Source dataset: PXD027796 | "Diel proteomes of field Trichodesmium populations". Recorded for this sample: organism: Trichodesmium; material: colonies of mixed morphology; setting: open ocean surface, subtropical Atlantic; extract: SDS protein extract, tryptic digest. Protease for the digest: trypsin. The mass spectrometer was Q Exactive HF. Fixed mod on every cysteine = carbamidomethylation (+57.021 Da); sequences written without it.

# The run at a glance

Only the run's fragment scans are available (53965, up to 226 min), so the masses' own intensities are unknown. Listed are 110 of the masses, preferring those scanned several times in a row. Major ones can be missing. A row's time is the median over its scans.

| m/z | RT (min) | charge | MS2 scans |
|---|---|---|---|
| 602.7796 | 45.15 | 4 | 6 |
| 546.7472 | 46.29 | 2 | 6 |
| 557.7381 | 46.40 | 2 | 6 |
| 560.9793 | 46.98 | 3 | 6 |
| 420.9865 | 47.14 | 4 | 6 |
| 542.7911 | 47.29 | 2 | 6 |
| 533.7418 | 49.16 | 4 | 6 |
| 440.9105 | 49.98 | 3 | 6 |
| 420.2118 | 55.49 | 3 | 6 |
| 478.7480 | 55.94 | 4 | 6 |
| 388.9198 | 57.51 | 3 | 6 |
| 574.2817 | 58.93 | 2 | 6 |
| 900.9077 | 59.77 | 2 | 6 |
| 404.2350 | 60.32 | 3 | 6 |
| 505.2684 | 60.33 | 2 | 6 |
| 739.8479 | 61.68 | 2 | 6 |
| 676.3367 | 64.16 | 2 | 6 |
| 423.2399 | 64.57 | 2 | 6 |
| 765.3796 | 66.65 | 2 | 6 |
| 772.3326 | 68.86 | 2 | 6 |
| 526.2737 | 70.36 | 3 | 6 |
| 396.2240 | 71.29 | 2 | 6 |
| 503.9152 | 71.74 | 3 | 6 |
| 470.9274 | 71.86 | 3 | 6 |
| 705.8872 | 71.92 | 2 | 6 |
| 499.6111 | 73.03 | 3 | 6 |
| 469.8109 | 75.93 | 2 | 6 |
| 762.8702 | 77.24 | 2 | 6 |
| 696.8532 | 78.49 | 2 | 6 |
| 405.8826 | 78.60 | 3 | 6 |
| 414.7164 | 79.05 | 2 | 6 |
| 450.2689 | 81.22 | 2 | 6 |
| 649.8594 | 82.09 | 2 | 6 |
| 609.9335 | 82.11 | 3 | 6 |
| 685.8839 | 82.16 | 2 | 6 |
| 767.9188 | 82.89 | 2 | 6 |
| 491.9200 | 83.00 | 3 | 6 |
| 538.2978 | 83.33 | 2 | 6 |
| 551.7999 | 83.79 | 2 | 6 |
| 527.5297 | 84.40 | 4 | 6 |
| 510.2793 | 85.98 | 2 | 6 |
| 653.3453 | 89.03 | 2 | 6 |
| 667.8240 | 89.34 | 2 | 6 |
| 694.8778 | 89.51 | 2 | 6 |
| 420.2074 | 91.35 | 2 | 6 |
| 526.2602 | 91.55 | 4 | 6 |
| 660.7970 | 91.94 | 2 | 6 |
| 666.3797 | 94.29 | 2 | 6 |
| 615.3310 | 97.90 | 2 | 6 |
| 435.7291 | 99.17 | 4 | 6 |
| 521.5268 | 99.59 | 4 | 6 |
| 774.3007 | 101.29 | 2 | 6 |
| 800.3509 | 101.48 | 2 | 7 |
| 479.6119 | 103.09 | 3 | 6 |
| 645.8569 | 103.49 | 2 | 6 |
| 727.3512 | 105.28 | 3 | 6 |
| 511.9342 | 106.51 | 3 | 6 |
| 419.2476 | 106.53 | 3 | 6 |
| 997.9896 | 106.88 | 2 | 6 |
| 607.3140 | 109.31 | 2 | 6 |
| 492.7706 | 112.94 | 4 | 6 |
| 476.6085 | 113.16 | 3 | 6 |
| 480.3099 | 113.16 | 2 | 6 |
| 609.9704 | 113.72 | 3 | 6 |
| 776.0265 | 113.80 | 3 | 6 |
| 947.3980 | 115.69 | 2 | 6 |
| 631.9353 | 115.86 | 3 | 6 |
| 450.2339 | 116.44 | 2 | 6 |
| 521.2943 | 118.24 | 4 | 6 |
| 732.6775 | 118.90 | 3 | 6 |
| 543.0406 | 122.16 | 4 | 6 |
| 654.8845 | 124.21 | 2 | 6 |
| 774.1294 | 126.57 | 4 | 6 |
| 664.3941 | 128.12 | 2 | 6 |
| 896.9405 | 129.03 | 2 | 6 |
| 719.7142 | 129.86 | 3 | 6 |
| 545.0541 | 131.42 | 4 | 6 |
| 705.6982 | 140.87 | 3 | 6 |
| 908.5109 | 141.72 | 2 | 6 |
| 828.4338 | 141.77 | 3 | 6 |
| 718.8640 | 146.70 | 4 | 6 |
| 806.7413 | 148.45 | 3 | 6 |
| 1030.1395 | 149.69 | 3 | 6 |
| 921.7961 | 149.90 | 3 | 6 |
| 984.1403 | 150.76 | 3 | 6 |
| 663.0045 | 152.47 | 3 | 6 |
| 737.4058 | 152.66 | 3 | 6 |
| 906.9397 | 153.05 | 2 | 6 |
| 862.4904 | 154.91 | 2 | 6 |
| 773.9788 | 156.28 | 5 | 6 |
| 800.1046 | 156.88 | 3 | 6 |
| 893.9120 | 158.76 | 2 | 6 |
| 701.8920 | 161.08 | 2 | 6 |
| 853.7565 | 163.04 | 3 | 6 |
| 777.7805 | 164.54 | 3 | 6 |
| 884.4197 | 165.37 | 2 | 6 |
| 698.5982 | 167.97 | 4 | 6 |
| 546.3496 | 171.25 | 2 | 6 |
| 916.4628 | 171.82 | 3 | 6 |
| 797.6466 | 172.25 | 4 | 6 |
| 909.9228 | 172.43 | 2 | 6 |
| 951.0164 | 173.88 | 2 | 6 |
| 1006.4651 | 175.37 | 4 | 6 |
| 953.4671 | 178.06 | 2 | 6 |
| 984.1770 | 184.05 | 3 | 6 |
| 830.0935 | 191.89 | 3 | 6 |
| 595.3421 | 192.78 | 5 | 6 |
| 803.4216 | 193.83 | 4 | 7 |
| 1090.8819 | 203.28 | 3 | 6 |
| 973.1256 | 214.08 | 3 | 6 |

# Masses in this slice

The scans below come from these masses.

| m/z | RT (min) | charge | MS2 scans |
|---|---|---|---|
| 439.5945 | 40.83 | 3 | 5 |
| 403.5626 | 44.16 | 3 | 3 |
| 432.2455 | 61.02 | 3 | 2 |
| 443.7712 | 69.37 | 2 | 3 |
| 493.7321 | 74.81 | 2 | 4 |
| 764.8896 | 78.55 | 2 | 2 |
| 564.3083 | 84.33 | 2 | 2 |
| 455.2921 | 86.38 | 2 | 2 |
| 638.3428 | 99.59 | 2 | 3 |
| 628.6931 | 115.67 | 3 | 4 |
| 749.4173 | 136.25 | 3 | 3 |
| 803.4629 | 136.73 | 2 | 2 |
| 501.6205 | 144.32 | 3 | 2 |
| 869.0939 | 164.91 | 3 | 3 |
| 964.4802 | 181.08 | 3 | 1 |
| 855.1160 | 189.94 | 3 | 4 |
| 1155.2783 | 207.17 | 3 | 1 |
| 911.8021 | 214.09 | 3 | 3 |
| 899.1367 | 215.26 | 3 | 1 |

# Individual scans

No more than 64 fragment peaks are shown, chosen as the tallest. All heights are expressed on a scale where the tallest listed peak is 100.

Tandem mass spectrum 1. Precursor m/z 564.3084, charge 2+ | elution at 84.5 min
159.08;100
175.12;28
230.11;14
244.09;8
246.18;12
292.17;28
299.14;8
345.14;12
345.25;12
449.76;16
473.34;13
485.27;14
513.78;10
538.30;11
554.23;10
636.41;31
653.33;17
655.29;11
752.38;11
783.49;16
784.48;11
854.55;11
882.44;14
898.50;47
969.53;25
Labelled peaks: 246.18 -> y2; 345.25 -> y3; 473.34 -> y4; 636.41 -> y5; 783.49 -> y6; 898.50 -> y7; 449.76 -> y7 2+; 969.53 -> y8; 485.27 -> y8 2+; 513.78 -> y9 2+; 159.08 -> b2; 230.11 -> b3; 345.14 -> b4; 655.29 -> b6; 882.44 -> b8; 244.09 -> internal GAD; 292.17 -> internal YK; 538.30 -> internal FYKV
Best hit: TGADFYKVVK
How sure: 0.99

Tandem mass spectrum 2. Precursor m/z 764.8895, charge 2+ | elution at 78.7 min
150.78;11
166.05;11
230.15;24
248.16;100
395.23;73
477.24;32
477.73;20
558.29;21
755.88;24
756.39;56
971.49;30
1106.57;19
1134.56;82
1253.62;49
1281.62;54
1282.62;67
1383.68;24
Labelled peaks: 248.16 -> y2; 395.23 -> y3; 558.29 -> y4; 756.39 -> b6; 971.49 -> b8; 1134.56 -> b9; 1281.62 -> b10; 230.15 -> y2-H2O; 477.24 -> b8-H2O 2+; 477.73 -> b8-NH3 2+; 1106.57 -> a9; 1253.62 -> a10; 1282.62 -> b10 13C
Best hit: TQRELQNTYFTK
How sure: 0.90

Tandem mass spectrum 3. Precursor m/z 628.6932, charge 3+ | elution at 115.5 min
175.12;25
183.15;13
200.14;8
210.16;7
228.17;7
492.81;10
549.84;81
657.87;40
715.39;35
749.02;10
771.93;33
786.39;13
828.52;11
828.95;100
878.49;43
Labelled peaks: 175.12 -> y1; 828.52 -> y8; 492.81 -> y9 2+; 549.84 -> y10 2+; 657.87 -> y12 2+; 715.39 -> y13 2+; 771.93 -> y14 2+; 828.95 -> y15 2+; 878.49 -> y16 2+; 228.17 -> b2; 786.39 -> b7; 210.16 -> b2-H2O
Best hit: KVNIDTDNRLAITAAIR
How sure: 0.99

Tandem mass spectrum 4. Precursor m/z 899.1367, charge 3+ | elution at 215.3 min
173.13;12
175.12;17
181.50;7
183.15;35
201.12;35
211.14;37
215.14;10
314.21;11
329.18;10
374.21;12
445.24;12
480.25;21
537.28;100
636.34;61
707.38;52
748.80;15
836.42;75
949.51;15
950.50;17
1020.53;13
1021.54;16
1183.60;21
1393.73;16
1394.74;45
Labelled peaks: 175.12 -> y1; 480.25 -> y4; 537.28 -> y5; 636.34 -> y6; 707.38 -> y7; 836.42 -> y8; 949.51 -> y9; 1020.53 -> y10; 1183.60 -> y11; 1393.73 -> y13; 201.12 -> b2; 314.21 -> b3; 173.13 -> a2; 183.15 -> internal PI-CO; 211.14 -> internal PI; 215.14 -> internal TL; 329.18 -> internal TLN; 374.21 -> internal PIY; 445.24 -> internal PIYA; 1021.54 -> y10 13C
Best hit: SLIWTLNMELTPIYAIEAVGSFAR
How sure: 0.90

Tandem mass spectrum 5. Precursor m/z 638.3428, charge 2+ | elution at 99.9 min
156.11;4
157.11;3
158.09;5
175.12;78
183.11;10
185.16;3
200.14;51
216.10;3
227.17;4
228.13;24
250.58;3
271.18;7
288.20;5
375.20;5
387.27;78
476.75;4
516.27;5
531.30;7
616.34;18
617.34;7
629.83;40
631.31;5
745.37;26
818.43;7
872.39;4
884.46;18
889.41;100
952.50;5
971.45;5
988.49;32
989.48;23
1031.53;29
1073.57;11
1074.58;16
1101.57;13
Labelled peaks: 175.12 -> y1; 288.20 -> y2; 387.27 -> y3; 616.34 -> y6; 745.37 -> y7; 228.13 -> b2; 375.20 -> b3; 531.30 -> b4; 889.41 -> b8; 988.49 -> b9; 1101.57 -> b10; 157.11 -> y1-H2O; 158.09 -> y1-NH3; 271.18 -> y2-NH3; 884.46 -> y8-NH3; 1031.53 -> y9-NH3; 516.27 -> y9-NH3 2+; 872.39 -> b8-NH3; 971.45 -> b9-NH3; 200.14 -> a2; 1073.57 -> a10; 629.83 -> precursor-NH3 2+
Best hit: NLFREGGDVIR
How sure: 0.99

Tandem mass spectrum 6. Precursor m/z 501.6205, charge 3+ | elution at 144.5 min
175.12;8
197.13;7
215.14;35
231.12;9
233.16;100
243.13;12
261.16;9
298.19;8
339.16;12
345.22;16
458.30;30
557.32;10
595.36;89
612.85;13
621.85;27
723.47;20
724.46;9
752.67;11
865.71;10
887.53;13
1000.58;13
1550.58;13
Labelled peaks: 175.12 -> y1; 345.22 -> y3; 458.30 -> y4; 595.36 -> y5; 298.19 -> y5 2+; 1000.58 -> y8; 557.32 -> y9 2+; 621.85 -> y10 2+; 261.16 -> b2; 612.85 -> y10-H2O 2+; 233.16 -> a2; 215.14 -> internal IE-CO; 243.13 -> internal IE
Best hit: FIELNYKHLLGR
How sure: 0.99

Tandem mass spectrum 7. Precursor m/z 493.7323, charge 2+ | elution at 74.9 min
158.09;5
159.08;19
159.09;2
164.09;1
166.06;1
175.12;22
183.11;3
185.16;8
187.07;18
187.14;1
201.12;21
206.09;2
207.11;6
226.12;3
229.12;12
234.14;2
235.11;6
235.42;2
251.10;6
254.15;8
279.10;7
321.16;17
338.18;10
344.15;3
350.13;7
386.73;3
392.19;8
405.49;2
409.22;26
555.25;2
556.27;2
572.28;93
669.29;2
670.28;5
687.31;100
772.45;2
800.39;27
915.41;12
Labelled peaks: 175.12 -> y1; 338.18 -> y2; 409.22 -> y3; 572.28 -> y4; 687.31 -> y5; 800.39 -> y6; 915.41 -> y7; 187.07 -> b2; 158.09 -> y1-NH3; 321.16 -> y2-NH3; 392.19 -> y3-NH3; 555.25 -> y4-NH3; 669.29 -> y5-H2O; 670.28 -> y5-NH3; 159.08 -> a2; 201.12 -> internal DI-CO; 207.11 -> internal YA-CO; 229.12 -> internal DI; 235.11 -> internal YA; 251.10 -> internal DY-CO; 279.10 -> internal DY; 344.15 -> internal DID; 350.13 -> internal DYA
Best hit: ADIDYAYR
How sure: 0.99

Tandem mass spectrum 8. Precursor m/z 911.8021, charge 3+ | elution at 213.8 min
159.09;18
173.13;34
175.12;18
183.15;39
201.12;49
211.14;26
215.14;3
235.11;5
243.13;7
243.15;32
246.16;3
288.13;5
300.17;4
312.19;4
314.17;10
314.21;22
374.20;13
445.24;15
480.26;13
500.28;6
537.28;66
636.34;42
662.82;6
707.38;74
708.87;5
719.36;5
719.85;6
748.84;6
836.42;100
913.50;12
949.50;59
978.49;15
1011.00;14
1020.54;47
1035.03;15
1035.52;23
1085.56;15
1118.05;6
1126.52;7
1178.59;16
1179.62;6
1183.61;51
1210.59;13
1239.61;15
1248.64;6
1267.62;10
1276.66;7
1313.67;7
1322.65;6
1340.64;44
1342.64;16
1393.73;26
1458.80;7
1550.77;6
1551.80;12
Compared with scan 4, this peptide measures about 38.00 Da heavier. The peaks in common include that scan's y5, y6, y7, y8, y9, y10, y11 and y13.
Labelled peaks: 175.12 -> y1; 246.16 -> y2; 480.26 -> y4; 537.28 -> y5; 636.34 -> y6; 707.38 -> y7; 836.42 -> y8; 949.50 -> y9; 1020.54 -> y10; 1183.61 -> y11; 1393.73 -> y13; 1210.59 -> y21 2+; 201.12 -> b2; 314.21 -> b3; 500.28 -> b4; 1126.52 -> b9; 1239.61 -> b10; 1340.64 -> b11; 1550.77 -> b13; 1178.59 -> y21-CH4SO 2+; 1322.65 -> b11-H2O; 173.13 -> a2; 183.15 -> internal PI-CO; 211.14 -> internal PI; 215.14 -> internal TL; 235.11 -> internal YA; 243.13 -> internal IE; 288.13 -> internal WT; 300.17 -> internal IW; 312.19 -> internal LTP; 374.20 -> internal PIY; 445.24 -> internal PIYA; 159.09 -> imm(W)
Best hit: SLIWTLNM(ox)ELTPIYAIEAVGSFAR with a sodium ion in place of a proton (+21.982 Da); the site is not settled
How sure: 0.90

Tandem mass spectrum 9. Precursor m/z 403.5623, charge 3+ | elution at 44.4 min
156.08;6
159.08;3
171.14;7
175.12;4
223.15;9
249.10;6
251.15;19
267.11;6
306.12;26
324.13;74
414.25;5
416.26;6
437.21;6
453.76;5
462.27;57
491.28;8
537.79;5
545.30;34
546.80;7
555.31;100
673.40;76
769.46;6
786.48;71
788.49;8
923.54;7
Labelled peaks: 416.26 -> y3; 545.30 -> y4; 673.40 -> y5; 786.48 -> y6; 923.54 -> y7; 462.27 -> y7 2+; 555.31 -> y9 2+; 769.46 -> y6-NH3; 453.76 -> y7-NH3 2+; 546.80 -> y9-NH3 2+; 223.15 -> internal HL-CO; 249.10 -> internal EH-H2O; 251.15 -> internal HL; 267.11 -> internal EH; 306.12 -> internal GEH-H2O; 324.13 -> internal GEH; 414.25 -> internal KER; 437.21 -> internal GEHL
Best hit: VGEHLKERLQ
How sure: 0.99

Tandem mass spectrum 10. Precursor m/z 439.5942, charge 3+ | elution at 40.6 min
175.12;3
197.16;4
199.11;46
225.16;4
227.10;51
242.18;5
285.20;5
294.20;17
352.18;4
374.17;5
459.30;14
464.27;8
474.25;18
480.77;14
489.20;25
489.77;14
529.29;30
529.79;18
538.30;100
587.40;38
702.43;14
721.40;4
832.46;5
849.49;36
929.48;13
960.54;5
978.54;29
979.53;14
Labelled peaks: 459.30 -> y4; 587.40 -> y5; 294.20 -> y5 2+; 702.43 -> y6; 849.49 -> y7; 978.54 -> y8; 489.77 -> y8 2+; 538.30 -> y9 2+; 242.18 -> b2; 832.46 -> y7-NH3; 960.54 -> y8-H2O; 480.77 -> y8-H2O 2+; 529.29 -> y9-H2O 2+; 529.79 -> y9-NH3 2+; 225.16 -> b2-NH3; 199.11 -> internal PE-CO; 227.10 -> internal PE; 374.17 -> internal PEF; 489.20 -> internal PEFD
Best hit: LKPEFDKRGVK
How sure: 0.99

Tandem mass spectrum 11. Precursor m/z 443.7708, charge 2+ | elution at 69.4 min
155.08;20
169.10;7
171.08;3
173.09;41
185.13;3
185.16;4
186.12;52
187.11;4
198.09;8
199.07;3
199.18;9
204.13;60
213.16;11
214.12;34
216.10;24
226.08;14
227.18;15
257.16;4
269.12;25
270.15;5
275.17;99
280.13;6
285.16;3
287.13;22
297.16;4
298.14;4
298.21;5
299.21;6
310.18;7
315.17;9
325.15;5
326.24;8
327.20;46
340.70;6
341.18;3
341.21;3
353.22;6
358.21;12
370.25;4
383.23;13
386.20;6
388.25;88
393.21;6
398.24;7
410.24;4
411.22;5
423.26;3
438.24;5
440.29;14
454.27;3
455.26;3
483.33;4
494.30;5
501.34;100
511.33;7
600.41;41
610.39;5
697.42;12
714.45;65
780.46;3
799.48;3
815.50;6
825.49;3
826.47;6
Labelled peaks: 204.13 -> y2; 275.17 -> y3; 388.25 -> y4; 501.34 -> y5; 600.41 -> y6; 714.45 -> y7; 815.50 -> y8; 173.09 -> b2; 287.13 -> b3; 386.20 -> b4; 186.12 -> y2-H2O; 187.11 -> y2-NH3; 257.16 -> y3-H2O; 370.25 -> y4-H2O; 697.42 -> y7-NH3; 155.08 -> b2-H2O; 269.12 -> b3-H2O; 358.21 -> a4; 185.13 -> internal LA; 185.16 -> internal VL-CO; 198.09 -> internal TN-H2O; 199.18 -> internal LL-CO; 213.16 -> internal VL; 214.12 -> internal NV; 216.10 -> internal TN; 227.18 -> internal LL; 297.16 -> internal TNV-H2O; 298.21 -> internal LLA; 315.17 -> internal TNV; 326.24 -> internal VLL; 327.20 -> internal NVL; 440.29 -> internal NVLL
Best hit: ATNVLLAGK
How sure: 0.99

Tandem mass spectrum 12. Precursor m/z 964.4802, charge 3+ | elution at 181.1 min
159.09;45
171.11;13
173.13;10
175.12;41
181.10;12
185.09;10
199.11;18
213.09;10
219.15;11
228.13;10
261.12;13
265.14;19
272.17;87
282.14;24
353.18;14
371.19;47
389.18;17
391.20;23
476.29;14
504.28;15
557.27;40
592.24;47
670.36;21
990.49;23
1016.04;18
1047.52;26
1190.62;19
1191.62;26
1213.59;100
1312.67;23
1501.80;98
Labelled peaks: 175.12 -> y1; 272.17 -> y2; 1190.62 -> y10; 1501.80 -> y13; 199.11 -> b2; 371.19 -> b4; 557.27 -> b5; 670.36 -> b6; 181.10 -> b2-H2O; 282.14 -> b3-H2O; 353.18 -> b4-H2O; 171.11 -> a2; 592.24 -> internal PFM(ox)AE; 159.09 -> imm(W); 1191.62 -> y10 13C
Best hit: PTTAWIEPFM(ox)AEPTLSITCSIKEPR
How sure: 0.90

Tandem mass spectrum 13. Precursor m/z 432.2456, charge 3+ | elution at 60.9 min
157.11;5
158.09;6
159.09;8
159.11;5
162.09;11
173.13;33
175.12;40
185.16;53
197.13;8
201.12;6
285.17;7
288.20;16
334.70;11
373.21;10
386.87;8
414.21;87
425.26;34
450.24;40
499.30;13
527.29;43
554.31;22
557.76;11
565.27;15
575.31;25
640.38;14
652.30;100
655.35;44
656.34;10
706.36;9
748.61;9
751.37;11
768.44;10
Labelled peaks: 288.20 -> y2; 425.26 -> y3; 554.31 -> y4; 655.35 -> y5; 768.44 -> y6; 285.17 -> b2; 414.21 -> b3; 527.29 -> b4; 640.38 -> b5; 499.30 -> a4
Best hit: RQEILTEHVR(me)
How sure: 0.35
Next best: RQEILTE(me)HVR 0.20
Localization is not certain.

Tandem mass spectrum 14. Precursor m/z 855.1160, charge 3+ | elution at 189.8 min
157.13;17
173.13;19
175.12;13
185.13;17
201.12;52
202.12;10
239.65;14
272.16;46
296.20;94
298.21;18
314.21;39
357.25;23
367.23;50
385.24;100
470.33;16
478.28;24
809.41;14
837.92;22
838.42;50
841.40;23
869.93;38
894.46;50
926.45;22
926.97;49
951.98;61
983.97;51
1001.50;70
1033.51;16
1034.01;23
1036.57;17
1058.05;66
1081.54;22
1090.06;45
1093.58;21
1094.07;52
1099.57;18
Labelled peaks: 175.12 -> y1; 478.28 -> y3; 239.65 -> y3 2+; 1099.57 -> y8; 841.40 -> y13 2+; 869.93 -> y14 2+; 926.45 -> y15 2+; 983.97 -> y16 2+; 1033.51 -> y17 2+; 1090.06 -> y18 2+; 201.12 -> b2; 314.21 -> b3; 385.24 -> b4; 1081.54 -> y8-H2O; 809.41 -> y13-CH4SO 2+; 837.92 -> y14-CH4SO 2+; 894.46 -> y15-CH4SO 2+; 951.98 -> y16-CH4SO 2+; 1058.05 -> y18-CH4SO 2+; 296.20 -> b3-H2O; 367.23 -> b4-H2O; 173.13 -> a2; 357.25 -> a4; 157.13 -> internal LA-CO; 185.13 -> internal LA; 272.16 -> internal SLA; 298.21 -> internal LAI; 1034.01 -> y17 2+ 13C
Best hit: LSLAIVDIGHQTTDFLM(ox)VDRFR
How sure: 0.99

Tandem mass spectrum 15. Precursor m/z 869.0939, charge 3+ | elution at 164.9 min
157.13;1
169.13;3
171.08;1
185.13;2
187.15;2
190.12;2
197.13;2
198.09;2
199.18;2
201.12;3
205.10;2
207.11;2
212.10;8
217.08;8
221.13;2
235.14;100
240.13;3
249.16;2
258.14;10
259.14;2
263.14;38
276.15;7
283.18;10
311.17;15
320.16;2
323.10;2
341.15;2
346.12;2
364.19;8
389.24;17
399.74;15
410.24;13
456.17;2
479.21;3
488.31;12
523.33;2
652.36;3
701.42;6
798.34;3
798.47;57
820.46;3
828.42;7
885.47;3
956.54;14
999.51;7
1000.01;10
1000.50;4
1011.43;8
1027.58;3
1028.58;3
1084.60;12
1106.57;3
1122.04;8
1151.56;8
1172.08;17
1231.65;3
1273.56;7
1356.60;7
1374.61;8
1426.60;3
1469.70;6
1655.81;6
Labelled peaks: 276.15 -> y2; 389.24 -> y3; 488.31 -> y4; 701.42 -> y7; 798.47 -> y8; 399.74 -> y8 2+; 956.54 -> y10; 1027.58 -> y11; 1084.60 -> y12; 1231.65 -> y13; 1469.70 -> y15; 1655.81 -> y17; 828.42 -> y17 2+; 999.51 -> y21 2+; 1172.08 -> y24 2+; 263.14 -> b2; 364.19 -> b3; 479.21 -> b4; 1273.56 -> b12; 1374.61 -> b13; 258.14 -> y2-H2O; 1356.60 -> b13-H2O; 235.14 -> a2; 201.12 -> internal VT; 205.10 -> internal FG; 212.10 -> internal PGG; 217.08 -> internal TD; 311.17 -> internal PGGV; 346.12 -> internal TDE; 410.24 -> internal PGGVV; 523.33 -> internal PGGVVL; 1000.01 -> y21 2+ 13C; 1028.58 -> y11 13C
Best hit: YVTDEGATLSVDTFGASAPGGVVLEK plus a sodium ion in place of a proton (+21.982 Da), site not determined
How sure: 0.90

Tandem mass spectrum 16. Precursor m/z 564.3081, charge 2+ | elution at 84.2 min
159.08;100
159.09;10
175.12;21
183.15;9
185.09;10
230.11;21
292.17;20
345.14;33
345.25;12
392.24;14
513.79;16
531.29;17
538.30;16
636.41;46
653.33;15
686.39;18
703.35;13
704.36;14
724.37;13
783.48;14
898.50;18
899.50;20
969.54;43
Same precursor as scan 1 and at about the same time. The peaks in common include scan 1's b3, b4, y3, y5, y6, y7, y8 and y9 2+.
Labelled peaks: 345.25 -> y3; 636.41 -> y5; 783.48 -> y6; 392.24 -> y6 2+; 898.50 -> y7; 969.54 -> y8; 513.79 -> y9 2+; 159.08 -> b2; 230.11 -> b3; 345.14 -> b4; 292.17 -> internal YK; 538.30 -> internal FYKV; 899.50 -> y7 13C
Best hit: TGADFYKVVK
How sure: 0.99

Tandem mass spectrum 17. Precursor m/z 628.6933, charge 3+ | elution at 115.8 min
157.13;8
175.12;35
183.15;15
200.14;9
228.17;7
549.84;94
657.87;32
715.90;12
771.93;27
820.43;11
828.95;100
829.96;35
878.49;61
The same precursor as scan 3 and at about the same time. Recurring here: scan 3's b2, y1, y10 2+, y12 2+, y14 2+, y15 2+ and y16 2+.
Labelled peaks: 175.12 -> y1; 549.84 -> y10 2+; 657.87 -> y12 2+; 771.93 -> y14 2+; 828.95 -> y15 2+; 878.49 -> y16 2+; 228.17 -> b2; 820.43 -> y15-NH3 2+
Best hit: KVNIDTDNRLAITAAIR
How sure: 0.90

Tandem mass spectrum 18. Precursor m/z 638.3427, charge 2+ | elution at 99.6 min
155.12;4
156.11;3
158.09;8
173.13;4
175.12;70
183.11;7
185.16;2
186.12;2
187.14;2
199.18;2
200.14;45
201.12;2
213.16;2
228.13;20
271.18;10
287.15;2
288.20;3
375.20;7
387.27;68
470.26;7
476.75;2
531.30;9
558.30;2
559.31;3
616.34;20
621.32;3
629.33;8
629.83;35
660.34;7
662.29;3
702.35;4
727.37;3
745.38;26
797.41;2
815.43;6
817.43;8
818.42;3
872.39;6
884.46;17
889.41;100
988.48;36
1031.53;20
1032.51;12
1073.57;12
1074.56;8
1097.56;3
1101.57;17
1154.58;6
The same precursor as scan 5 and at about the same time. Shared peaks include scan 5's b8, b9, b10, y1, y2, y3, y6 and y7.
Labelled peaks: 175.12 -> y1; 288.20 -> y2; 387.27 -> y3; 559.31 -> y5; 616.34 -> y6; 745.38 -> y7; 228.13 -> b2; 375.20 -> b3; 531.30 -> b4; 660.34 -> b5; 889.41 -> b8; 988.48 -> b9; 1101.57 -> b10; 158.09 -> y1-NH3; 271.18 -> y2-NH3; 727.37 -> y7-H2O; 884.46 -> y8-NH3; 1031.53 -> y9-NH3; 872.39 -> b8-NH3; 200.14 -> a2; 1073.57 -> a10; 629.33 -> precursor-H2O 2+; 629.83 -> precursor-NH3 2+; 185.16 -> internal VI-CO; 213.16 -> internal VI
Best hit: NLFREGGDVIR
How sure: 0.99

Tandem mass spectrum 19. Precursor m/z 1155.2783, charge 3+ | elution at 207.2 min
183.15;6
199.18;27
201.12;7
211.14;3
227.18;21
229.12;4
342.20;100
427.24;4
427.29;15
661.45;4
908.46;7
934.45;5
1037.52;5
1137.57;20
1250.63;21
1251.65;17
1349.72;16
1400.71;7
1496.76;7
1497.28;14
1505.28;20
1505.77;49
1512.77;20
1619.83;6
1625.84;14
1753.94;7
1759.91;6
Labelled peaks: 908.46 -> y8; 1137.57 -> y10; 1250.63 -> y11; 1349.72 -> y12; 1512.77 -> y13; 1625.84 -> y14; 1753.94 -> y15; 1505.28 -> y26 2+; 227.18 -> b2; 342.20 -> b3; 1496.76 -> y26-NH3 2+; 1400.71 -> b24-NH3 2+; 199.18 -> a2; 183.15 -> internal IP-CO; 201.12 -> internal IS; 211.14 -> internal IP; 229.12 -> internal ID; 1505.77 -> y26 2+ 13C
Best hit: LIDIPISNCINSEIQKIYVLTQFNSASLNR
How sure: 0.90

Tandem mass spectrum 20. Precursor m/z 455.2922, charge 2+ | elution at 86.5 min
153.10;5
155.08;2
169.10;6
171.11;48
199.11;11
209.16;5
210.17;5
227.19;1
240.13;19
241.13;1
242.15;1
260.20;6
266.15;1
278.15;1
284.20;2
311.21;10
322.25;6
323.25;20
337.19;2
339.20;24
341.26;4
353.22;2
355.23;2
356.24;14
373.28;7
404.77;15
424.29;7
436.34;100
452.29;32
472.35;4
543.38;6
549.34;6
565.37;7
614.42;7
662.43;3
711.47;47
Labelled peaks: 260.20 -> y2; 373.28 -> y3; 472.35 -> y4; 543.38 -> y5; 614.42 -> y6; 711.47 -> y7; 356.24 -> y7 2+; 404.77 -> y8 2+; 199.11 -> b2; 278.15 -> b3-H2O; 171.11 -> a2; 240.13 -> internal PAA; 242.15 -> internal AAV; 266.15 -> internal PPA; 284.20 -> internal AVL; 337.19 -> internal PPAA; 339.20 -> internal PAAV; 355.23 -> internal AAVL; 452.29 -> internal PAAVL; 549.34 -> internal PPAAVL; 565.37 -> internal PAAVLI
Best hit: TPPAAVLIK
How sure: 0.99

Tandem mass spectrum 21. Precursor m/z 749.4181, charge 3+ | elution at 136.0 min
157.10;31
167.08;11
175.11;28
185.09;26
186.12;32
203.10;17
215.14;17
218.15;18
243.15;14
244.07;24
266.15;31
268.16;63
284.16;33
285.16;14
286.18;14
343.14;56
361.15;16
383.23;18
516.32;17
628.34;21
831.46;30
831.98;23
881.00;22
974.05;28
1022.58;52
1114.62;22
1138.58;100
Labelled peaks: 218.15 -> y2; 516.32 -> y5; 1114.62 -> y10; 831.46 -> y15 2+; 881.00 -> y16 2+; 974.05 -> y18 2+; 1022.58 -> y19 2+; 203.10 -> b2; 185.09 -> b2-H2O; 175.11 -> a2; 266.15 -> internal PSV-H2O; 268.16 -> internal SVV-H2O; 284.16 -> internal PSV; 286.18 -> internal SVV; 383.23 -> internal PSVV
Best hit: TTPSVVAYGKKEEQLVGQIAK
How sure: 0.90

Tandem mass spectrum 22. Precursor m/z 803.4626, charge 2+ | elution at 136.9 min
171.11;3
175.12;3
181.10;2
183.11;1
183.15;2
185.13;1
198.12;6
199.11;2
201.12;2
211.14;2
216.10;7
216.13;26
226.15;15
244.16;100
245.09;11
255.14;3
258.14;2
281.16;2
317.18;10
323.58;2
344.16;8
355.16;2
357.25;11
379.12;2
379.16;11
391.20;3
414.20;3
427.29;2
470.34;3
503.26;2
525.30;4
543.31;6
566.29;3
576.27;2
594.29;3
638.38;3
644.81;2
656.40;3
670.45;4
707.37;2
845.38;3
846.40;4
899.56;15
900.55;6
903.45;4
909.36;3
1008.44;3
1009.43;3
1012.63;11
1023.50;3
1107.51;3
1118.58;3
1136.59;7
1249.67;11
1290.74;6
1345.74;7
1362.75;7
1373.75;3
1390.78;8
Labelled peaks: 244.16 -> y2; 357.25 -> y3; 470.34 -> y4; 670.45 -> y6; 899.56 -> y8; 1012.63 -> y9; 1390.78 -> y12; 216.13 -> b2; 317.18 -> b3; 594.29 -> b5; 707.37 -> b6; 1023.50 -> b9; 1136.59 -> b10; 1249.67 -> b11; 1362.75 -> b12; 226.15 -> y2-H2O; 1373.75 -> y12-NH3; 198.12 -> b2-H2O; 199.11 -> b2-NH3; 414.20 -> b4-NH3; 576.27 -> b5-H2O; 503.26 -> b9-H2O 2+; 1118.58 -> b10-H2O; 1345.74 -> b12-NH3; 566.29 -> a5; 183.11 -> internal SL-H2O; 183.15 -> internal LP-CO; 201.12 -> internal SL; 211.14 -> internal LP; 216.10 -> internal TN; 379.16 -> internal TNY; 391.20 -> internal NYL; 427.29 -> internal SLLL
Best hit: SKTNYLTQSLLLPK
How sure: 0.99

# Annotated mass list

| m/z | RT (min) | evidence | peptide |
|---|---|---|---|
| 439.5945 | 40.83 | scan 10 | LKPEFDKRGVK |
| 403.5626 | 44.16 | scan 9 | VGEHLKERLQ |
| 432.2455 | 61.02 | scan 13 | RQEILTEHVR(me) (only a guess) |
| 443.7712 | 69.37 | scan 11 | ATNVLLAGK |
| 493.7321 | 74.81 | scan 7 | ADIDYAYR |
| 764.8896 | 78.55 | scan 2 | TQRELQNTYFTK |
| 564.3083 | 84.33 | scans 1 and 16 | TGADFYKVVK |
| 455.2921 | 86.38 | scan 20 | TPPAAVLIK |
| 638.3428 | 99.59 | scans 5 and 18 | NLFREGGDVIR |
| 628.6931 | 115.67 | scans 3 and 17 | KVNIDTDNRLAITAAIR |
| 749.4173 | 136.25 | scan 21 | TTPSVVAYGKKEEQLVGQIAK |
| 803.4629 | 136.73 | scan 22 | SKTNYLTQSLLLPK |
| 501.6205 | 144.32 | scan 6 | FIELNYKHLLGR |
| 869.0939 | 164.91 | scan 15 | YVTDEGATLSVDTFGASAPGGVVLEK plus a sodium ion in place of a proton (+21.982 Da), site not determined |
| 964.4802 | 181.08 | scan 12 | PTTAWIEPFM(ox)AEPTLSITCSIKEPR |
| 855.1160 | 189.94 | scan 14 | LSLAIVDIGHQTTDFLM(ox)VDRFR |
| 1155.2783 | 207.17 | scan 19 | LIDIPISNCINSEIQKIYVLTQFNSASLNR |
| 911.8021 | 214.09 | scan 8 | SLIWTLNM(ox)ELTPIYAIEAVGSFAR plus a sodium ion in place of a proton (+21.982 Da), site not determined |
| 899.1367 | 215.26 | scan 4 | SLIWTLNMELTPIYAIEAVGSFAR |